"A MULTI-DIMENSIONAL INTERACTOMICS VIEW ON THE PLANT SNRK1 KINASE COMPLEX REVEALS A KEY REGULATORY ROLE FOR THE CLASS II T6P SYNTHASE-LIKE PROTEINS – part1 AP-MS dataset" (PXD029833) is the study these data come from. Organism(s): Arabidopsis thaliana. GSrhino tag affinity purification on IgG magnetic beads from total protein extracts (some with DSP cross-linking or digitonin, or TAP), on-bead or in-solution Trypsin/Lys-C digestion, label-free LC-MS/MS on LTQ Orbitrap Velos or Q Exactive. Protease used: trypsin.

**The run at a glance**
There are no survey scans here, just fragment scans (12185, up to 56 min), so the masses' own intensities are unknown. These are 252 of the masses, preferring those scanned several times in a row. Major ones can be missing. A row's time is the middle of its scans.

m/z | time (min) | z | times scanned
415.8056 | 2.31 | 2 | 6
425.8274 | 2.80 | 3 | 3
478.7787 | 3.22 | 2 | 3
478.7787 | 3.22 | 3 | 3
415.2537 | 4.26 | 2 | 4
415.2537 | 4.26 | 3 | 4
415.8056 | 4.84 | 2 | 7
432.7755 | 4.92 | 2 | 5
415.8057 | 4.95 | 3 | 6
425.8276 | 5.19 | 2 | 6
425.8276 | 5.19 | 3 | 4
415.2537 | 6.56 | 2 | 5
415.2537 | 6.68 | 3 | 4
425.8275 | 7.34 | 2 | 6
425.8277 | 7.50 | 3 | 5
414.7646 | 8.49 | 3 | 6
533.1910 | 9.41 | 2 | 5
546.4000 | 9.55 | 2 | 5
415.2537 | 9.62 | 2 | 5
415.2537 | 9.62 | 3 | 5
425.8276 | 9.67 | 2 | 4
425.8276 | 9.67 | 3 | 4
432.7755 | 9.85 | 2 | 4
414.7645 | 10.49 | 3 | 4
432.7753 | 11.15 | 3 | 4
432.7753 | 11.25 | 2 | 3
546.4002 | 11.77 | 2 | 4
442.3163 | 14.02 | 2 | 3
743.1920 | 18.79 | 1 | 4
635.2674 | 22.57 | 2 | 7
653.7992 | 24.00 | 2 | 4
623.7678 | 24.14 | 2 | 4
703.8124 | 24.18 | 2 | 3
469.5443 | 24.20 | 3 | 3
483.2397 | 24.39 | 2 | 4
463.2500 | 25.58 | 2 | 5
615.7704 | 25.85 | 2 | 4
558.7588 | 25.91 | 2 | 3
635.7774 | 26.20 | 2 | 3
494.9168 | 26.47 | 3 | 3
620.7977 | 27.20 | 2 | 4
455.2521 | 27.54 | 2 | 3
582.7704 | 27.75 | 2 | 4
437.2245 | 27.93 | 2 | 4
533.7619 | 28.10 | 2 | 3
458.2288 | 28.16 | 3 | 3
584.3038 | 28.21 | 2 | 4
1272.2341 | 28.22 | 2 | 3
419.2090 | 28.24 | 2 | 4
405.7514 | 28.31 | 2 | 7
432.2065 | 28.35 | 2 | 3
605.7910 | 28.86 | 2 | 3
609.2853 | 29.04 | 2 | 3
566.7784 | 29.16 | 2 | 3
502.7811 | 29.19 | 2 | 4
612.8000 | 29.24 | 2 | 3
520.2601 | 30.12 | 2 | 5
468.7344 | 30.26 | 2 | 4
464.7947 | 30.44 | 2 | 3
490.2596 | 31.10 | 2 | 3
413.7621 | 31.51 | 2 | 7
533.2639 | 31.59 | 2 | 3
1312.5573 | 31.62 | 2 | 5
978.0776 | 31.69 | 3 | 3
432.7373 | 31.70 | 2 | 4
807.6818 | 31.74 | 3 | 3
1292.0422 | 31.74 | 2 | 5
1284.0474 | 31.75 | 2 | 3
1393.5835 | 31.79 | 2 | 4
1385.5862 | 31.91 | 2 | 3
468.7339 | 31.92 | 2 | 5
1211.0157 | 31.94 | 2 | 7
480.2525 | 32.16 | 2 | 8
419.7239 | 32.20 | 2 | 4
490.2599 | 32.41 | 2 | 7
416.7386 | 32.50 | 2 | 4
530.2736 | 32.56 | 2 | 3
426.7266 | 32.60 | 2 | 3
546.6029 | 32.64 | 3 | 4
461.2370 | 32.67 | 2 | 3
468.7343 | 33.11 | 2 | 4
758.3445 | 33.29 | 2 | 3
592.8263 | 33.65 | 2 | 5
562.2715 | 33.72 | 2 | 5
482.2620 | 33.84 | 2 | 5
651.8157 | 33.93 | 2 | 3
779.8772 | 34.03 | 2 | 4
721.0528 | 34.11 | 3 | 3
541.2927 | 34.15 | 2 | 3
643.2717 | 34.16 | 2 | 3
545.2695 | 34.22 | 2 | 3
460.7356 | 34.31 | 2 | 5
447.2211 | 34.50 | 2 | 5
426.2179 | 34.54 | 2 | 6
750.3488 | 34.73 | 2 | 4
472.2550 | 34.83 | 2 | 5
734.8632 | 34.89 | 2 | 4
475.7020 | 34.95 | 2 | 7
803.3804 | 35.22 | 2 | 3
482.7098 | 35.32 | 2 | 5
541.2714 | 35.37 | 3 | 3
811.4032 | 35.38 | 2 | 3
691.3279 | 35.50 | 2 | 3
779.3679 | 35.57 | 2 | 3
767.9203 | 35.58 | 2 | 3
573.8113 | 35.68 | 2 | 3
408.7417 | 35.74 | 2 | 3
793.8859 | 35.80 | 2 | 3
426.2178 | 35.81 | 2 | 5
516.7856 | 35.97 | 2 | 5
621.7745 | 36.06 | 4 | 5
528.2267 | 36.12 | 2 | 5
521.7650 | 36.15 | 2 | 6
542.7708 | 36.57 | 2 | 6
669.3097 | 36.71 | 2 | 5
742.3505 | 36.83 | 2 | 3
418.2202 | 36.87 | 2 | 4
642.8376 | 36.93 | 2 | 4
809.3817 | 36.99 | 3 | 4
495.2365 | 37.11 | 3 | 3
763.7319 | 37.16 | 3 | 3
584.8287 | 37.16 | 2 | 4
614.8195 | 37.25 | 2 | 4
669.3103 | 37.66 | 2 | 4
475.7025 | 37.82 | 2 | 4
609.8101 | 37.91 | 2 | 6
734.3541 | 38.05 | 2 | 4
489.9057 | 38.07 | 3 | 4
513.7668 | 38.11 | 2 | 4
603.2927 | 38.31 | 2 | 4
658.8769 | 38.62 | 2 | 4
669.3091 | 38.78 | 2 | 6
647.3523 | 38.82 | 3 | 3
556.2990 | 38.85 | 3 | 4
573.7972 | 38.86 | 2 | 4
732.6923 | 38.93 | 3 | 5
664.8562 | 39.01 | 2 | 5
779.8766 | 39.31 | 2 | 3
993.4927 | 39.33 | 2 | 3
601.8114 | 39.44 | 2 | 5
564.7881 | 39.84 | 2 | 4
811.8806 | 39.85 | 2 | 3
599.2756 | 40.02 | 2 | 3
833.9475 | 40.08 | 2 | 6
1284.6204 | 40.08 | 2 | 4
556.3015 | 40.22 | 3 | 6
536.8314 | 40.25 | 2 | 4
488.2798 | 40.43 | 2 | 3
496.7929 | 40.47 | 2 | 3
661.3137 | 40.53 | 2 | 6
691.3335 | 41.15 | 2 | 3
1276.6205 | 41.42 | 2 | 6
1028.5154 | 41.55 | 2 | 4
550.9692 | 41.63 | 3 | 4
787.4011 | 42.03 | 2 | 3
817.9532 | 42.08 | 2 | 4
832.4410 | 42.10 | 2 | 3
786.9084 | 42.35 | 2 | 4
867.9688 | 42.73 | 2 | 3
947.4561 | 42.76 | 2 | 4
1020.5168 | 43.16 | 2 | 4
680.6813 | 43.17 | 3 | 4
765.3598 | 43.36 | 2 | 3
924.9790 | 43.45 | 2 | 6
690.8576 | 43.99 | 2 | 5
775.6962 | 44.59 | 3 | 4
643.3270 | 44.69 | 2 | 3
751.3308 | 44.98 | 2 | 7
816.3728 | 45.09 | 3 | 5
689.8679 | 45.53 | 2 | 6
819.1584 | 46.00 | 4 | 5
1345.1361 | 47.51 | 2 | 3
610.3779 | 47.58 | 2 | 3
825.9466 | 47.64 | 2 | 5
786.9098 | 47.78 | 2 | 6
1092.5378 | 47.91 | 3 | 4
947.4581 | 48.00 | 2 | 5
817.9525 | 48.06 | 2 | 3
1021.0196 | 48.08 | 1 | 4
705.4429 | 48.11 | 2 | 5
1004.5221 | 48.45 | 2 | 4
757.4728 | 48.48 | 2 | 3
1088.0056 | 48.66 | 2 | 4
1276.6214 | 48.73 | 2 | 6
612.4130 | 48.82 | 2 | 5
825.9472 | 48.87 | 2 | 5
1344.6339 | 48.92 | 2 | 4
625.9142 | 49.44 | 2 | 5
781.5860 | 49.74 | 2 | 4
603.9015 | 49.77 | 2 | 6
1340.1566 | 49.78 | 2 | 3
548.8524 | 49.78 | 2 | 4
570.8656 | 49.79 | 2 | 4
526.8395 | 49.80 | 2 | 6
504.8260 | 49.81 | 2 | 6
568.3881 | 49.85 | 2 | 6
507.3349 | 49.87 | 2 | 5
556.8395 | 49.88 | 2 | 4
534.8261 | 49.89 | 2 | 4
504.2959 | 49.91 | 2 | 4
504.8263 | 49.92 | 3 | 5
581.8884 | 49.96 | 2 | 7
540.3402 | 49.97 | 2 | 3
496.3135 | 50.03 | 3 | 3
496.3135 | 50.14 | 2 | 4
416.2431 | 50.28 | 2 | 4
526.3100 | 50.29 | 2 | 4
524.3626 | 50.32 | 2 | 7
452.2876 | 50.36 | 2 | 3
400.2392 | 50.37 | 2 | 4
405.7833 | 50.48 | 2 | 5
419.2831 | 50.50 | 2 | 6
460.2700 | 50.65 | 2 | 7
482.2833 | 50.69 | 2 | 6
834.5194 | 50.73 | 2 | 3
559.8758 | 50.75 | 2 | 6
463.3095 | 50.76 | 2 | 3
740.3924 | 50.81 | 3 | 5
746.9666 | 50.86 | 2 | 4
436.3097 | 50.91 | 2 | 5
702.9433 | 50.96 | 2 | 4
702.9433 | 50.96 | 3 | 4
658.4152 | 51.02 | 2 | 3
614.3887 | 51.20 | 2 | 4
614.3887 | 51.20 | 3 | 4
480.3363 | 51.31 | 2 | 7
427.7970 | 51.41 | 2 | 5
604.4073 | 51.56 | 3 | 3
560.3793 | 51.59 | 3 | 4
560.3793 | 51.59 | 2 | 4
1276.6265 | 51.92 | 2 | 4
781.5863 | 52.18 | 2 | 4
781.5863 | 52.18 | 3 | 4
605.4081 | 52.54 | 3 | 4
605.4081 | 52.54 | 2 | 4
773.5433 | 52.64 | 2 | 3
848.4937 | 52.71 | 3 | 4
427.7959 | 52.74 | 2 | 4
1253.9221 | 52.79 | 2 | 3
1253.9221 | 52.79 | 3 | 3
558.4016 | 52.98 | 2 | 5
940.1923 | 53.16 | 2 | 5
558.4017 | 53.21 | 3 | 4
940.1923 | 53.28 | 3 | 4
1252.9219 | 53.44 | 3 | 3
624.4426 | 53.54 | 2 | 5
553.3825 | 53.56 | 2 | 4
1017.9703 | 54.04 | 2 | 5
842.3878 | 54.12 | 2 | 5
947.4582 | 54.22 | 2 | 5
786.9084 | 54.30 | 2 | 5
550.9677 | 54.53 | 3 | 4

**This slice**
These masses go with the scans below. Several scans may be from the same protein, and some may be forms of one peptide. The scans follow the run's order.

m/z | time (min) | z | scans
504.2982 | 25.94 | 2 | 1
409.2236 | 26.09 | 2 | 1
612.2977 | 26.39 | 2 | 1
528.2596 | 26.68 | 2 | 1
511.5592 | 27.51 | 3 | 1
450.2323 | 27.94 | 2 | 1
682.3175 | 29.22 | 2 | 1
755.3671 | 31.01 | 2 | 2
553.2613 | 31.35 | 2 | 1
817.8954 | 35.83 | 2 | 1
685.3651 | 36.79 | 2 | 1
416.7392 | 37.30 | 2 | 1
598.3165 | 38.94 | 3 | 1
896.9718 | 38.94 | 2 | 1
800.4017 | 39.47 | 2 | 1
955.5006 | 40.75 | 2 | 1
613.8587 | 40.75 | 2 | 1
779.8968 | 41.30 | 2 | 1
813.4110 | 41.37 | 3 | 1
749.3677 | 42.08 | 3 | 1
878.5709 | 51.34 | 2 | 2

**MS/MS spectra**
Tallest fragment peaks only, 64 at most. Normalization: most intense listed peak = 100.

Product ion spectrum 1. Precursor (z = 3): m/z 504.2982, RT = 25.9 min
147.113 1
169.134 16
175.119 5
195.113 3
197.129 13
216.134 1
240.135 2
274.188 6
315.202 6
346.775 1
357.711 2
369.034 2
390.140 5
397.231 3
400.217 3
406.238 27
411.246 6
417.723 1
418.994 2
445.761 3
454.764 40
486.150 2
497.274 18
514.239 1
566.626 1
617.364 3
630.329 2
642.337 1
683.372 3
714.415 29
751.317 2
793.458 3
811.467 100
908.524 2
Annotation: no ion series assigned
Likeliest peptide: none found

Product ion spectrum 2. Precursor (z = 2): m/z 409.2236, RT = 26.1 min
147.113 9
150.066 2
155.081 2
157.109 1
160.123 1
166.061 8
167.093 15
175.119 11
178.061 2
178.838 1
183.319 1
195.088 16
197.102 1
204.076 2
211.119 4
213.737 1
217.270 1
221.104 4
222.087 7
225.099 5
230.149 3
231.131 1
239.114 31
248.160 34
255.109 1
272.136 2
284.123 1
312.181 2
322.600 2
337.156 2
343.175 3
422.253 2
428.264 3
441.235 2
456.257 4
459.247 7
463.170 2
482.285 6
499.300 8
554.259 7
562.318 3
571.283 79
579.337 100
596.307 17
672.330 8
Annotation: y1-H2O = 157.109, y1 = 175.119, a2 = 211.119, b2-H2O = 221.104, b2 = 239.114, y2 = 312.181, y4 = 482.285, y5-NH3 = 562.318, y5 = 579.337
Likeliest peptide: THPGIHR (prob. 0.95)
From: GYF domain-containing protein (C24_LOCUS2709, A0A5S9W2N9)

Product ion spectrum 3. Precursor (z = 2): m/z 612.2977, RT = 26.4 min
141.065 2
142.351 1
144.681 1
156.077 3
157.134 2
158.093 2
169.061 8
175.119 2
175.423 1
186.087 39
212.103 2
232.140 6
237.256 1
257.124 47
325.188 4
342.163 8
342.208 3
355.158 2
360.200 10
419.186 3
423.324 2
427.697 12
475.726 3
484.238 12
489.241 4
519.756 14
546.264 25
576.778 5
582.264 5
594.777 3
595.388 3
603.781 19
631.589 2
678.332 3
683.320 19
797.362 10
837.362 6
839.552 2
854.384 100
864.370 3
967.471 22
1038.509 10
Annotation: a2 = 158.093, b2-NH3 = 169.061, y1 = 175.119, b2 = 186.087, y2 = 232.140, b3 = 257.124, y6^2 = 342.163, y3 = 360.200, y8-NH3^2 = 419.186, y8^2 = 427.697, y9-NH3^2 = 475.726, y9^2 = 484.238, y4 = 489.241, y10^2 = 519.756, y5 = 546.264, y11^2 = 576.778, precursor-NH3^2 = 603.781, b7 = 678.332, y6 = 683.320, y7 = 797.362, y8-NH3 = 837.362, y8 = 854.384, y9 = 967.471, y10 = 1038.509
Likeliest peptide: ANAIGNHGEQGR (prob. 0.99)
From: hypothetical protein (AT9943_LOCUS9995, A0A7G2EKT6)

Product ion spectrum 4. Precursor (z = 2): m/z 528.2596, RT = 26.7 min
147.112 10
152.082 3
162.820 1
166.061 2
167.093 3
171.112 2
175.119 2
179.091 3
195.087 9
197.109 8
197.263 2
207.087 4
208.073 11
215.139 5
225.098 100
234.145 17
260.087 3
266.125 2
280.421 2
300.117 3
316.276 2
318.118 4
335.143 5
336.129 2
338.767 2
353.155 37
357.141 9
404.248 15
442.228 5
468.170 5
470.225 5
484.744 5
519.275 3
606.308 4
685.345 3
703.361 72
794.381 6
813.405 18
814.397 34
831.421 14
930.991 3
Annotation: y1 = 147.112, int(GI) = 171.112, b2-H2O = 207.087, b2 = 225.098, y2 = 234.145, int(SDG) = 260.087, int(HQ) = 266.125, int(PSD) = 300.117, b3-H2O = 335.143, b3-NH3 = 336.129, b3 = 353.155, int(PSDG) = 357.141, y4 = 404.248, int(PSDGI) = 470.225, y9^2 = 484.744, y5 = 519.275, y6 = 606.308, y7-H2O = 685.345, y7 = 703.361, y8-H2O = 813.405, y8-NH3 = 814.397, y8 = 831.421
Likeliest peptide: SHQPSDGISK (prob. 0.99)
From: DUF4057 domain-containing protein (AN1_LOCUS3563, A0A654EFG8)

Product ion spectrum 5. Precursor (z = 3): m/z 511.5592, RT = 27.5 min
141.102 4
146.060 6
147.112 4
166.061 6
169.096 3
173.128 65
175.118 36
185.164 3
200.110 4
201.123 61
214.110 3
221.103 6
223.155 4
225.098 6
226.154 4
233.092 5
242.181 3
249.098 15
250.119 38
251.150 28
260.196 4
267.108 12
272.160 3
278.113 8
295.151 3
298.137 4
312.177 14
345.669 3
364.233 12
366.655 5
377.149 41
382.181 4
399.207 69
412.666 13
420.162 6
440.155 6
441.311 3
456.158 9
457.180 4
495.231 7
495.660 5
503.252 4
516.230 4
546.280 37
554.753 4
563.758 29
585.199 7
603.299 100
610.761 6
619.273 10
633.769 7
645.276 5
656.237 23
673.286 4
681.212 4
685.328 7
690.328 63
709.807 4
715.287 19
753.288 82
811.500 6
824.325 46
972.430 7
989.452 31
Annotation: y1 = 175.118, y3^2 = 200.110, int(SH) = 225.098, int(EH-H2O) = 249.098, a2 = 250.119, int(EH) = 267.108, b2 = 278.113, y2-NH3 = 295.151, y2 = 312.177, y6^2 = 345.669, y3-NH3 = 382.181, y3 = 399.207, b8-NH3^2 = 457.180, y9^2 = 495.231, y4 = 546.280, y10-H2O^2 = 554.753, y10^2 = 563.758, y5 = 603.299, y11-H2O^2 = 619.273, y6 = 690.328, y12^2 = 709.807, b6 = 715.287, y9-NH3 = 972.430, y9 = 989.452
Likeliest peptide: NYEHGNQSGFSHR (prob. 0.99)
From: La-related protein 1B (LARP1B, Q8RWR2)

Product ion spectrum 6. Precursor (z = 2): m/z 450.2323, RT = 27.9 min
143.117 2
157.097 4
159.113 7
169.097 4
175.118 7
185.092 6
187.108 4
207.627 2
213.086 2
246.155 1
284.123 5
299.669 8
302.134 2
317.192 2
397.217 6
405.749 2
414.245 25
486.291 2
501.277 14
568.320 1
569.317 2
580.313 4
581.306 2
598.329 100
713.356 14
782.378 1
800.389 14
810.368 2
Annotation: int(PS-CO) = 157.097, a2 = 159.113, b2-H2O = 169.097, y1 = 175.118, int(PS) = 185.092, b2 = 187.108, y4^2 = 207.627, int(DP) = 213.086, y2 = 246.155, b3-H2O = 284.123, y6^2 = 299.669, b3 = 302.134, y3 = 317.192, y4-NH3 = 397.217, y4 = 414.245, y5 = 501.277, y6-H2O = 580.313, y6-NH3 = 581.306, y6 = 598.329, y7 = 713.356, y8-H2O = 782.378, y8 = 800.389
Likeliest peptide: VSDPSPAAR (prob. 0.99)
From: Vacuolar-sorting protein BRO1 (BRO1, F4HXZ1)

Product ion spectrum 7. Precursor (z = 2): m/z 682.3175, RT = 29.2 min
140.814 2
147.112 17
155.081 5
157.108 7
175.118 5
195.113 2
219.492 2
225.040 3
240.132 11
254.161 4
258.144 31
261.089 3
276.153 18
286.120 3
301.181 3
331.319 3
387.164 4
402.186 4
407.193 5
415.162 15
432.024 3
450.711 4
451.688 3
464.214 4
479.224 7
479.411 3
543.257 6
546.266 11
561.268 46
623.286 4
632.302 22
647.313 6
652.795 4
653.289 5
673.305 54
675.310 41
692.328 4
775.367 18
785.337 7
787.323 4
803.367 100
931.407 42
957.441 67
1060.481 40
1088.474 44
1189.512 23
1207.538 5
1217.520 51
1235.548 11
Annotation: y1 = 147.112, int(PG) = 155.081, b2 = 254.161, y2-H2O = 258.144, int(ME) = 261.089, y2 = 276.153, int(PGM) = 286.120, b6^2 = 402.186, y3 = 407.193, int(PGME) = 415.162, b7^2 = 450.711, y4 = 464.214, b8^2 = 479.224, y5-H2O = 543.257, b4 = 546.266, y5 = 561.268, a5 = 647.313, precursor-H2O^2 = 673.305, b5 = 675.310, a6 = 775.367, b6 = 803.367, b8 = 957.441, a9 = 1060.481, b9 = 1088.474, y10-H2O = 1189.512, y10 = 1207.538, b10 = 1217.520
Likeliest peptide: RPYEEQPGMEK (prob. 0.99)
From: Selenoprotein O (AXX17_At5g12450, A0A178U9F5)

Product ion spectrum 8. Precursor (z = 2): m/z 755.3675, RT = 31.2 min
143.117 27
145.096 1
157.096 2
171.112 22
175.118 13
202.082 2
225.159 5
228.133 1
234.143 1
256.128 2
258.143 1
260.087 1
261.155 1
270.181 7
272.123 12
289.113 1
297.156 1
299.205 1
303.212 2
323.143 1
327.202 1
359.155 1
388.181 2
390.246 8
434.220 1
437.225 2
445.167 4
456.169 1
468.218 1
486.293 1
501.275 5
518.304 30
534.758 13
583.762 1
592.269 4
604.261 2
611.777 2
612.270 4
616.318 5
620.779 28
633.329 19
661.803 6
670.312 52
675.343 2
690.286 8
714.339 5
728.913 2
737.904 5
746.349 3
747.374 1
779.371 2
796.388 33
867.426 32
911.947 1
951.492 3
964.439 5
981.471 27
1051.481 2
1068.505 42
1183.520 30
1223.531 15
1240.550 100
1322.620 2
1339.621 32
Annotation: a2 = 143.117, int(VG) = 157.096, b2 = 171.112, y1 = 175.118, int(SN) = 202.082, int(GDS) = 260.087, b3 = 270.181, int(VGD) = 272.123, a4 = 299.205, y2 = 303.212, b4 = 327.202, int(VGDS) = 359.155, y3 = 390.246, y7^2 = 434.220, y4-NH3 = 501.275, y4 = 518.304, y9^2 = 534.758, y10^2 = 592.269, y11-H2O^2 = 611.777, y11-NH3^2 = 612.270, y11^2 = 620.779, y5 = 633.329, y12-NH3^2 = 661.803, y12^2 = 670.312, b8 = 714.339, y6-NH3 = 779.371, y6 = 796.388, y7 = 867.426, y8-NH3 = 964.439, y8 = 981.471, y9-NH3 = 1051.481, y9 = 1068.505, y10 = 1183.520, y11-NH3 = 1223.531, y11 = 1240.550, y12 = 1339.621
Likeliest peptide: GIVGDSNAYDQSKR (prob. 0.99)
From: AT3G21215 protein (At3g21215, Q9ASW4)

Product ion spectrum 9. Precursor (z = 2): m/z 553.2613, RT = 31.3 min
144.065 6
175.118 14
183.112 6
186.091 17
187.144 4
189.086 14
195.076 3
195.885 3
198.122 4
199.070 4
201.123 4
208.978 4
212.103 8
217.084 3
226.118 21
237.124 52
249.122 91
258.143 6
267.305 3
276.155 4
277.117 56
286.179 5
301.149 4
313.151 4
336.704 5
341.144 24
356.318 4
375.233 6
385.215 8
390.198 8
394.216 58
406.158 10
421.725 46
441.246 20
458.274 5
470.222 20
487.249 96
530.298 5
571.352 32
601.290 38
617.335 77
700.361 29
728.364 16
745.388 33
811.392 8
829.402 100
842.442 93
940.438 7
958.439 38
Annotation: int(NP) = 212.103, a2 = 249.122, y2-H2O = 258.143, y2 = 276.155, b2 = 277.117, y5^2 = 301.149, int(PNE) = 341.144, y3 = 390.198, b3 = 406.158, y4-NH3 = 470.222, y4 = 487.249, y5 = 601.290, y6 = 700.361, y7-H2O = 811.392, y7 = 829.402, y8-H2O = 940.438, y8 = 958.439
Likeliest peptide: FEEVNPNEK (prob. 0.99)
From: Poly [ADP-ribose] polymerase (AT9943_LOCUS14638, A0A7G2EWU6)

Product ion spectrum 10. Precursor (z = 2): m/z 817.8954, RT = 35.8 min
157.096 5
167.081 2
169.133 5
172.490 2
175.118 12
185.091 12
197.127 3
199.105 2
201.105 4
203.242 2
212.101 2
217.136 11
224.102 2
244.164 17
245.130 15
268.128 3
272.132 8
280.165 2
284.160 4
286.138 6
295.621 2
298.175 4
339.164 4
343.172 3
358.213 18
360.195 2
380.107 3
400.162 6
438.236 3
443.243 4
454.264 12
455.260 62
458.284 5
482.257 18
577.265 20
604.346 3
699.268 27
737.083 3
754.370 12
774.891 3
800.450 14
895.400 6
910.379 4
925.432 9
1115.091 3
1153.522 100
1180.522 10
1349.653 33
Annotation: a2 = 157.096, b2-H2O = 167.081, int(PV-CO) = 169.133, b2 = 185.091, int(PV) = 197.127, int(PT) = 199.105, int(NP) = 212.101, y2 = 244.164, b3-H2O = 268.128, int(TPV-H2O) = 280.165, b3 = 286.138, int(TPV) = 298.175, int(PMGN) = 400.162, y4-NH3 = 438.236, a5 = 454.264, y4 = 455.260, b5 = 482.257, y11^2 = 577.265, y7 = 754.370, y9 = 925.432, y11 = 1153.522, b12 = 1180.522, y13 = 1349.653
Likeliest peptide: SPTPVPMGNPSDPNPK (prob. 0.99)
From: GYF domain-containing protein (C24_LOCUS2709, A0A5S9W2N9)

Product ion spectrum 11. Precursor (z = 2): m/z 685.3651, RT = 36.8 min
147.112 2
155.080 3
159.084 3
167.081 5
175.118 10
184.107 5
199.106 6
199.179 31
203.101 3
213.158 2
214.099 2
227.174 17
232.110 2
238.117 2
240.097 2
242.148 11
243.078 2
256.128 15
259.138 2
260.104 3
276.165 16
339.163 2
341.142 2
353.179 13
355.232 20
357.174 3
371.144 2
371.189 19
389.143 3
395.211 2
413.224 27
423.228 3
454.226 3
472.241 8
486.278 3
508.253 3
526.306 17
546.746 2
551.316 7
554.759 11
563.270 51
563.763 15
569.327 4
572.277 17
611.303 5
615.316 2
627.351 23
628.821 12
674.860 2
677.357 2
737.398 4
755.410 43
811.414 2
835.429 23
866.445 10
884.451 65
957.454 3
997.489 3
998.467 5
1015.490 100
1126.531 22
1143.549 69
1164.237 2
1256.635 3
Annotation: y1 = 175.118, a2 = 199.179, b2 = 227.174, int(QM-CO) = 232.110, int(LQ) = 242.148, y2-NH3 = 259.138, int(QM) = 260.104, y2 = 276.165, b3 = 355.232, int(QME) = 389.143, y3-H2O = 395.211, y3 = 413.224, y8^2 = 508.253, y4 = 526.306, y9-H2O^2 = 563.270, y9-NH3^2 = 563.763, y9^2 = 572.277, b5 = 615.316, y5 = 627.351, y10^2 = 628.821, y6-H2O = 737.398, y6 = 755.410, y7-H2O = 866.445, y7 = 884.451, y8-H2O = 997.489, y8-NH3 = 998.467, y8 = 1015.490, y9-NH3 = 1126.531, y9 = 1143.549, y10 = 1256.635
Likeliest peptide: LLQMEQTLHTR (prob. 0.99)
From: Chaperone protein ClpC2, chloroplastic (CLPC2, Q9SXJ7)

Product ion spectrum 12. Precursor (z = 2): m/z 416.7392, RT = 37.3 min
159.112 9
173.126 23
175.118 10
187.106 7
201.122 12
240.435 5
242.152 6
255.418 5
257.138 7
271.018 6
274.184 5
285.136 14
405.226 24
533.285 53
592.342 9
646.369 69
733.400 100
Annotation: a2 = 159.112, int(SL-CO) = 173.126, y1 = 175.118, b2 = 187.106, int(SL) = 201.122, y2 = 274.184, y3 = 405.226, y4 = 533.285, y5 = 646.369, y6 = 733.400
Likeliest peptide: VSLQMVR (prob. 0.99)
From: DEAD-box ATP-dependent RNA helicase 52 (RH52, Q9M2F9)

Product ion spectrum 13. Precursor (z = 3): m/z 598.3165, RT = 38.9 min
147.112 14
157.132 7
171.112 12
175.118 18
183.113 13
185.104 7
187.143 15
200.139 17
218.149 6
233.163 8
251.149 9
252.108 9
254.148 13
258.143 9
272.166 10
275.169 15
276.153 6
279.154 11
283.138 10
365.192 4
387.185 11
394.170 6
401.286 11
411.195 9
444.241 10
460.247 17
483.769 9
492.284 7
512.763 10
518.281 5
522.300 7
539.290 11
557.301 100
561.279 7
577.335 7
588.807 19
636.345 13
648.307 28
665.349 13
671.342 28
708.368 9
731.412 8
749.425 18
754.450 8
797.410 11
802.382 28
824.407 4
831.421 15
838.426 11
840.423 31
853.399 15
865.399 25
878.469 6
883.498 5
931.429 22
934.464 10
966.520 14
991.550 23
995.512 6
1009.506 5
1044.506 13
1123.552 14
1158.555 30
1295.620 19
Annotation: y1 = 147.112, b2 = 171.112, y2-H2O = 200.139, y2 = 218.149, int(IH) = 251.149, int(HN) = 252.108, b3-H2O = 254.148, y3-NH3 = 258.143, y3 = 275.169, y6^2 = 279.154, int(PGQ) = 283.138, int(IHN) = 365.192, int(PGQGA) = 411.195, y5 = 460.247, y6 = 557.301, y12^2 = 648.307, y7 = 671.342, b7-H2O = 731.412, b7 = 749.425, y8 = 802.382, y16-H2O^2 = 831.421, y16^2 = 840.423, y9 = 931.429, b9 = 991.550, y10 = 1044.506, y11 = 1158.555, y12 = 1295.620
Likeliest peptide: IGTIIHNIEMNPGQGAK (prob. 0.99)
From: Large ribosomal subunit protein uL2my, C-terminal part (RPL2-C, Q8VZU4)

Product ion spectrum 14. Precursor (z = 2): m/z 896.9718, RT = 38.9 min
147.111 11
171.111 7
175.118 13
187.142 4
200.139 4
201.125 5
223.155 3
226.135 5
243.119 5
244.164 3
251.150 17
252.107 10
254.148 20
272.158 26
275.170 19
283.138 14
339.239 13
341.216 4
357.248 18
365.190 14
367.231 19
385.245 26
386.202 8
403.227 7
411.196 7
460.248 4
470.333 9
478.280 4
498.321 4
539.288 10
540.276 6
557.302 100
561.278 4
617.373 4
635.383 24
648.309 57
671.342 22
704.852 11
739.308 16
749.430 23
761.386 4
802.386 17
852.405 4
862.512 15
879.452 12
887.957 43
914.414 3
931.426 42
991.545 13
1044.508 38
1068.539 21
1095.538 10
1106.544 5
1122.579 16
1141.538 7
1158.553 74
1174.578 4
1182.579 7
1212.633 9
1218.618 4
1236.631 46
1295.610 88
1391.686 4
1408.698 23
The same neutral mass as scan 13, at another charge and at about the same time. Shared peaks include scan 13's y6, y7, y8, y9, y10, y11, y12 and y12^2.
Annotation: y1 = 147.111, b2 = 171.111, y2-H2O = 200.139, y2-NH3 = 201.125, int(IH-CO) = 223.155, a3 = 244.164, int(IH) = 251.150, int(HN) = 252.107, b3-H2O = 254.148, b3 = 272.158, y3 = 275.170, int(PGQ) = 283.138, a4 = 357.248, int(IHN) = 365.190, b4-H2O = 367.231, b4 = 385.245, y4-NH3 = 386.202, y4 = 403.227, int(PGQGA) = 411.196, y5 = 460.248, a5 = 470.333, b5 = 498.321, y6-NH3 = 540.276, y6 = 557.302, b6-H2O = 617.373, b6 = 635.383, y12^2 = 648.309, y7 = 671.342, y13^2 = 704.852, b7 = 749.430, y14^2 = 761.386, y8 = 802.386, b8 = 862.512, precursor-H2O^2 = 887.957, y9-NH3 = 914.414, y9 = 931.426, b9 = 991.545, y10 = 1044.508, b10 = 1122.579, y11-NH3 = 1141.538, y11 = 1158.553, b11-H2O = 1218.618, b11 = 1236.631, y12 = 1295.610, y13-NH3 = 1391.686, y13 = 1408.698
Likeliest peptide: IGTIIHNIEMNPGQGAK (prob. 0.99)
From: Large ribosomal subunit protein uL2my, C-terminal part (RPL2-C, Q8VZU4)

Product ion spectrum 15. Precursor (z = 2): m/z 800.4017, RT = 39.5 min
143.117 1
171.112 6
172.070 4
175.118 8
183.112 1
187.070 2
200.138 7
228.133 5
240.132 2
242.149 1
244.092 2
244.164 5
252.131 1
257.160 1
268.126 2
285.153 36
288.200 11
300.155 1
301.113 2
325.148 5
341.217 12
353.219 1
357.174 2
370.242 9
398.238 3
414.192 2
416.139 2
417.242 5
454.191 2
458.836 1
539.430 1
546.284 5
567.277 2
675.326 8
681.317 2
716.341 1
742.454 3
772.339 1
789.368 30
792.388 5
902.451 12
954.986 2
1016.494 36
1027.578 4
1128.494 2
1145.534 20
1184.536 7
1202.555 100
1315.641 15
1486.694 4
Annotation: a2 = 143.117, b2 = 171.112, int(GN) = 172.070, y1 = 175.118, int(GE) = 187.070, int(NL-CO) = 200.138, int(NL) = 228.133, int(EN) = 244.092, a3 = 257.160, b3-NH3 = 268.126, b3 = 285.153, y2 = 288.200, int(LGE) = 300.155, int(GEN) = 301.113, int(ENI) = 357.174, a4 = 370.242, b4 = 398.238, int(NLGE) = 414.192, y3 = 417.242, y4 = 546.284, b6-NH3 = 567.277, y5 = 675.326, b7-NH3 = 681.317, y6-NH3 = 772.339, y6 = 789.368, y7 = 902.451, y8 = 1016.494, y9 = 1145.534, y10-H2O = 1184.536, y10 = 1202.555, y11 = 1315.641, y13 = 1486.694
Likeliest peptide: IGNLGENINEEELR (prob. 0.99)
From: AT3G21215 protein (At3g21215, Q9ASW4)

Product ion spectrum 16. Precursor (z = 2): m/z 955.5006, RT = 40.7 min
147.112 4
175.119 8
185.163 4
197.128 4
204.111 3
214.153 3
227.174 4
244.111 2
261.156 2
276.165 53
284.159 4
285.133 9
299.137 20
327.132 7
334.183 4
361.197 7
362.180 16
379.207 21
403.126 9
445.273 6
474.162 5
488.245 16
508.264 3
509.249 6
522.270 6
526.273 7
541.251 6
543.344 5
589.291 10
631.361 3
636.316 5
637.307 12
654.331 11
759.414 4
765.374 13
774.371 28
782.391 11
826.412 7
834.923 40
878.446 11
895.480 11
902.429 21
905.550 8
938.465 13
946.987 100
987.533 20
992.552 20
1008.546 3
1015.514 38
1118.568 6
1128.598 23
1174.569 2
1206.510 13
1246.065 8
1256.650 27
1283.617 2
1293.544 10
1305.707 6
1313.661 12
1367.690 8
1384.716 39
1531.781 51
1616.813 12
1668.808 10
Annotation: y1 = 175.119, a2 = 214.153, int(IL) = 227.174, y2 = 276.165, int(HF) = 285.133, b3-H2O = 361.197, b3-NH3 = 362.180, b3 = 379.207, y4 = 488.245, y9^2 = 508.264, b4-NH3 = 509.249, b4 = 526.273, int(HFQQ) = 541.251, y5 = 589.291, b5-H2O = 636.316, b5-NH3 = 637.307, b5 = 654.331, b6-NH3 = 765.374, y7 = 774.371, b6 = 782.391, y14-NH3^2 = 826.412, y14^2 = 834.923, b7-NH3 = 878.446, b7 = 895.480, y8 = 902.429, precursor-NH3^2 = 946.987, y9 = 1015.514, y10 = 1128.598, y11 = 1256.650, y12-NH3 = 1367.690, y12 = 1384.716, y13 = 1531.781, b14-H2O = 1616.813
Likeliest peptide: QLHFQQILQGQTPDTR (prob. 0.99)
From: GYF domain-containing protein (C24_LOCUS2709, A0A5S9W2N9)

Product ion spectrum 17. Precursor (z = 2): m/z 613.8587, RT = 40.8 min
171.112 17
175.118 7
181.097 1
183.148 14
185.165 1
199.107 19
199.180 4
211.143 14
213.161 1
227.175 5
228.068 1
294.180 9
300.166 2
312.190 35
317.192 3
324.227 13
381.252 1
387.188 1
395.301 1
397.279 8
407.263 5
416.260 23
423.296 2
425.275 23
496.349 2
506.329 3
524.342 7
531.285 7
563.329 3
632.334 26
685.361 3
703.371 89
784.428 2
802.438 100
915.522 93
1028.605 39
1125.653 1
Annotation: a2 = 171.112, y1 = 175.118, b2-H2O = 181.097, int(PI-CO) = 183.148, int(LV-CO) = 185.165, b2 = 199.107, int(IL-CO) = 199.180, int(PI) = 211.143, int(LV) = 213.161, int(IL) = 227.175, b3-H2O = 294.180, y3-NH3 = 300.166, b3 = 312.190, y3 = 317.192, int(PIL) = 324.227, int(VATD) = 387.188, a4 = 397.279, b4-H2O = 407.263, y4 = 416.260, int(PILV) = 423.296, b4 = 425.275, a5 = 496.349, b5-H2O = 506.329, b5 = 524.342, y5 = 531.285, y11^2 = 563.329, y6 = 632.334, y7-H2O = 685.361, y7 = 703.371, y8-H2O = 784.428, y8 = 802.438, y9 = 915.522, y10 = 1028.605, y11 = 1125.653
Likeliest peptide: TPILVATDVAAR (prob. 0.99)
From: DEAD-box ATP-dependent RNA helicase 52 (RH52, Q9M2F9) (or a close relative)

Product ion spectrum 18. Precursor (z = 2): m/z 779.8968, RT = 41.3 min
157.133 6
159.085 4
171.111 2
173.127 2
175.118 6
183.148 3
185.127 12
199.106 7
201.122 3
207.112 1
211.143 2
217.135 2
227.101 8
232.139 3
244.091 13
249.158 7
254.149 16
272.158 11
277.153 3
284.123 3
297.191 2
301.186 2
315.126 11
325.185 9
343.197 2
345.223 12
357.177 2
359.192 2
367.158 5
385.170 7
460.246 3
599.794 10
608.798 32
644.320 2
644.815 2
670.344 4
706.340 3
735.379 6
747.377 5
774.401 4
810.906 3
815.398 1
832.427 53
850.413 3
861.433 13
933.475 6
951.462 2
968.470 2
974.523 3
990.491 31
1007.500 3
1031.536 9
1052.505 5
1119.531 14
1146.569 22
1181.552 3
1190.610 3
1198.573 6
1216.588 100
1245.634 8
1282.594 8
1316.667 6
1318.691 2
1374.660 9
Annotation: a2 = 157.133, int(LG) = 171.111, y1 = 175.118, b2 = 185.127, int(TP) = 199.106, int(PE) = 227.101, y2 = 232.139, int(QD) = 244.091, b3-H2O = 254.149, b3 = 272.158, int(PEG) = 284.123, b4-H2O = 325.185, b4 = 343.197, y3 = 345.223, int(QDL) = 357.177, int(SAPE) = 385.170, y4 = 460.246, y11-H2O^2 = 599.794, y11^2 = 608.798, y12^2 = 644.320, y6 = 735.379, y7-NH3 = 815.398, y7 = 832.427, y8 = 933.475, y9 = 990.491, y10 = 1119.531, y11-H2O = 1198.573, y11 = 1216.588, y13 = 1374.660
Likeliest peptide: LASAPEGTPFQDLGR (prob. 0.99)
From: GYF domain-containing protein (C24_LOCUS2709, A0A5S9W2N9)

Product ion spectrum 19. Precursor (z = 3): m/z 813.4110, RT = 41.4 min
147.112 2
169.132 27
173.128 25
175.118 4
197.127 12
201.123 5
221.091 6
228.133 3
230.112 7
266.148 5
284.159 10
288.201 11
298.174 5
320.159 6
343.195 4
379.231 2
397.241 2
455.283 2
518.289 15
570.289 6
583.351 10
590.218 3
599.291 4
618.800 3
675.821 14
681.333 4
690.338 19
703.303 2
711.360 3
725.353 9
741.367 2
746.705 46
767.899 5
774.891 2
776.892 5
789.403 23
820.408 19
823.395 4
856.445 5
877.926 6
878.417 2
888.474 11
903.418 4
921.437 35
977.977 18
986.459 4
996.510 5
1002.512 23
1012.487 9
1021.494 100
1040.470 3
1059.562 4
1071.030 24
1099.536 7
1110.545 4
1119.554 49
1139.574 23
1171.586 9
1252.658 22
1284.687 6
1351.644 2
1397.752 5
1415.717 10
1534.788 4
Annotation: int(PV-CO) = 169.132, a2 = 173.128, y1 = 175.118, int(PV) = 197.127, b2 = 201.123, int(PVS-H2O) = 266.148, int(PVS) = 284.159, y2 = 288.201, b3 = 298.174, b4-H2O = 379.231, b4 = 397.241, y4 = 518.289, y10^2 = 570.289, y6 = 690.338, y20^3 = 746.705, y13^2 = 776.892, y7 = 789.403, y14^2 = 820.408, y15^2 = 877.926, y8 = 888.474, y16^2 = 921.437, y17^2 = 977.977, y9 = 1002.512, y18-H2O^2 = 1012.487, y18^2 = 1021.494, y19^2 = 1071.030, y20-H2O^2 = 1110.545, y20^2 = 1119.554, y10 = 1139.574, y11 = 1252.658, y12 = 1415.717
Likeliest peptide: SLPVSLSDSHYLHNVVGDTEIR (prob. 0.99)
From: Mediator of RNA polymerase II transcription subunit 19a (MED19A, Q9FMP0)
Probably mixed in: TQILTDVASDPTLPR, charge 2, m/z 813.94; its peaks: b2 = 230.112, b3 = 343.195, y5 = 583.351, y8 = 856.445, y11 = 1171.586, y13 = 1397.752

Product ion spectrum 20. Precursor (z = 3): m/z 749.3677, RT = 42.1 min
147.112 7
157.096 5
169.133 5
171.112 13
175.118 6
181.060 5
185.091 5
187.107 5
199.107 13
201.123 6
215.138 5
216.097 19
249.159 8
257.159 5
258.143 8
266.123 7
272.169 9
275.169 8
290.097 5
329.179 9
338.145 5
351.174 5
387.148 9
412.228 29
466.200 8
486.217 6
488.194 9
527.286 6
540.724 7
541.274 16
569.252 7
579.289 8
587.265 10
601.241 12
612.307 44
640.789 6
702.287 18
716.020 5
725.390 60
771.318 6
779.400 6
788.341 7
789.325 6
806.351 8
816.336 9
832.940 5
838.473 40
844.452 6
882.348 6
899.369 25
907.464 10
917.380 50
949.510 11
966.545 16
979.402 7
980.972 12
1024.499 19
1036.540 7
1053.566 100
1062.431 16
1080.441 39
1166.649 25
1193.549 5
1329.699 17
Annotation: y1 = 147.112, int(PS-CO) = 157.096, a2 = 171.112, int(PS) = 185.091, b2 = 199.107, int(IS) = 201.123, int(SQ) = 216.097, y2-H2O = 257.159, a3 = 258.143, int(HQ) = 266.123, y2 = 275.169, int(SSD) = 290.097, int(ISQ) = 329.179, int(AEH) = 338.145, int(PSSD) = 387.148, y3 = 412.228, int(AEHQ) = 466.200, int(PSSDV) = 486.217, b5 = 488.194, y9^2 = 527.286, y4 = 541.274, b6-H2O = 569.252, b6 = 587.265, int(PSSDVD) = 601.241, y5 = 612.307, b7 = 702.287, y6 = 725.390, b8-H2O = 771.318, b8 = 789.325, y7 = 838.473, b9-H2O = 899.369, b9 = 917.380, y8-NH3 = 949.510, y17^2 = 980.972, y18^2 = 1024.499, y9-NH3 = 1036.540, y9 = 1053.566, b10-H2O = 1062.431, b10 = 1080.441, y10 = 1166.649, y11 = 1329.699
Likeliest peptide: TPSSDVDSQYISQLLAEHQK (prob. 0.98)
From: KH domain-containing protein At3g08620 (At3g08620, Q8GYR4)

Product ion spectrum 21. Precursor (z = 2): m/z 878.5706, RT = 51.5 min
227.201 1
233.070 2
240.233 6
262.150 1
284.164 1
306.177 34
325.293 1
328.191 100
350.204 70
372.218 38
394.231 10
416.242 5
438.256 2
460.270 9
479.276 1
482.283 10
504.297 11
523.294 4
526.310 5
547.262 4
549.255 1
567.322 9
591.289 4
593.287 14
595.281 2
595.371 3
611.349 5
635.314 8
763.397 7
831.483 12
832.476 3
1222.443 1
Annotation: no ion series assigned
Likeliest peptide: no reliable match

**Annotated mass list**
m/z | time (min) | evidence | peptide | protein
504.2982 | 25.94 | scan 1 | not assigned | -
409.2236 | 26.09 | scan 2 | THPGIHR | GYF domain-containing protein (A0A5S9W2N9)
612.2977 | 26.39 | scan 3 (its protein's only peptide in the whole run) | ANAIGNHGEQGR | hypothetical protein (A0A7G2EKT6) (rests on one peptide)
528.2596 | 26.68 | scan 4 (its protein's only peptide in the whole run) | SHQPSDGISK | DUF4057 domain-containing protein (A0A654EFG8) (rests on one peptide)
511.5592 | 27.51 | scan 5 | NYEHGNQSGFSHR | LARP1B
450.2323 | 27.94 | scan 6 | VSDPSPAAR | BRO1
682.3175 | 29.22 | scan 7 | RPYEEQPGMEK | Selenoprotein O (A0A178U9F5)
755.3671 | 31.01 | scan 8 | GIVGDSNAYDQSKR | AT3G21215 protein (Q9ASW4)
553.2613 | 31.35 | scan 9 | FEEVNPNEK | Poly [ADP-ribose] polymerase (A0A7G2EWU6)
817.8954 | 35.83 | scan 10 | SPTPVPMGNPSDPNPK | GYF domain-containing protein (A0A5S9W2N9)
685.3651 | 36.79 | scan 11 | LLQMEQTLHTR | CLPC2
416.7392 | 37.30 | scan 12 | VSLQMVR | RH52
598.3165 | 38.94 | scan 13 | IGTIIHNIEMNPGQGAK | RPL2-C
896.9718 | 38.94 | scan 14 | IGTIIHNIEMNPGQGAK | RPL2-C
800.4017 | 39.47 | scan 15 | IGNLGENINEEELR | AT3G21215 protein (Q9ASW4)
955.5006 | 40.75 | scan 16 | QLHFQQILQGQTPDTR | GYF domain-containing protein (A0A5S9W2N9)
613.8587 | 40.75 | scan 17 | TPILVATDVAAR | RH52 (or a close relative)
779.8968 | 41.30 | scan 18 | LASAPEGTPFQDLGR | GYF domain-containing protein (A0A5S9W2N9)
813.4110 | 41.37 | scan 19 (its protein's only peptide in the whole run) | SLPVSLSDSHYLHNVVGDTEIR | MED19A (rests on one peptide)
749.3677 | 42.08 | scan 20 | TPSSDVDSQYISQLLAEHQK | At3g08620
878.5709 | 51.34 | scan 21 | not assigned | -

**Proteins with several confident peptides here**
- Scans 2, 10, 16 and 18: 4 peptides of GYF domain-containing protein (C24_LOCUS2709, A0A5S9W2N9). These scans cover residues 50-65, 514-528, 838-853 and 996-1002 of its 1492 residues.
- Scans 8 and 15: 2 peptides of AT3G21215 protein (At3g21215, Q9ASW4). These scans cover residues 143-156 and 237-250 of its 339 residues.
- Scans 12 and 17: 2 peptides of DEAD-box ATP-dependent RNA helicase 52 (RH52, Q9M2F9). These scans cover residues 294-300 and 456-467 of its 646 residues. 1 of the peptides could also come from a close relative.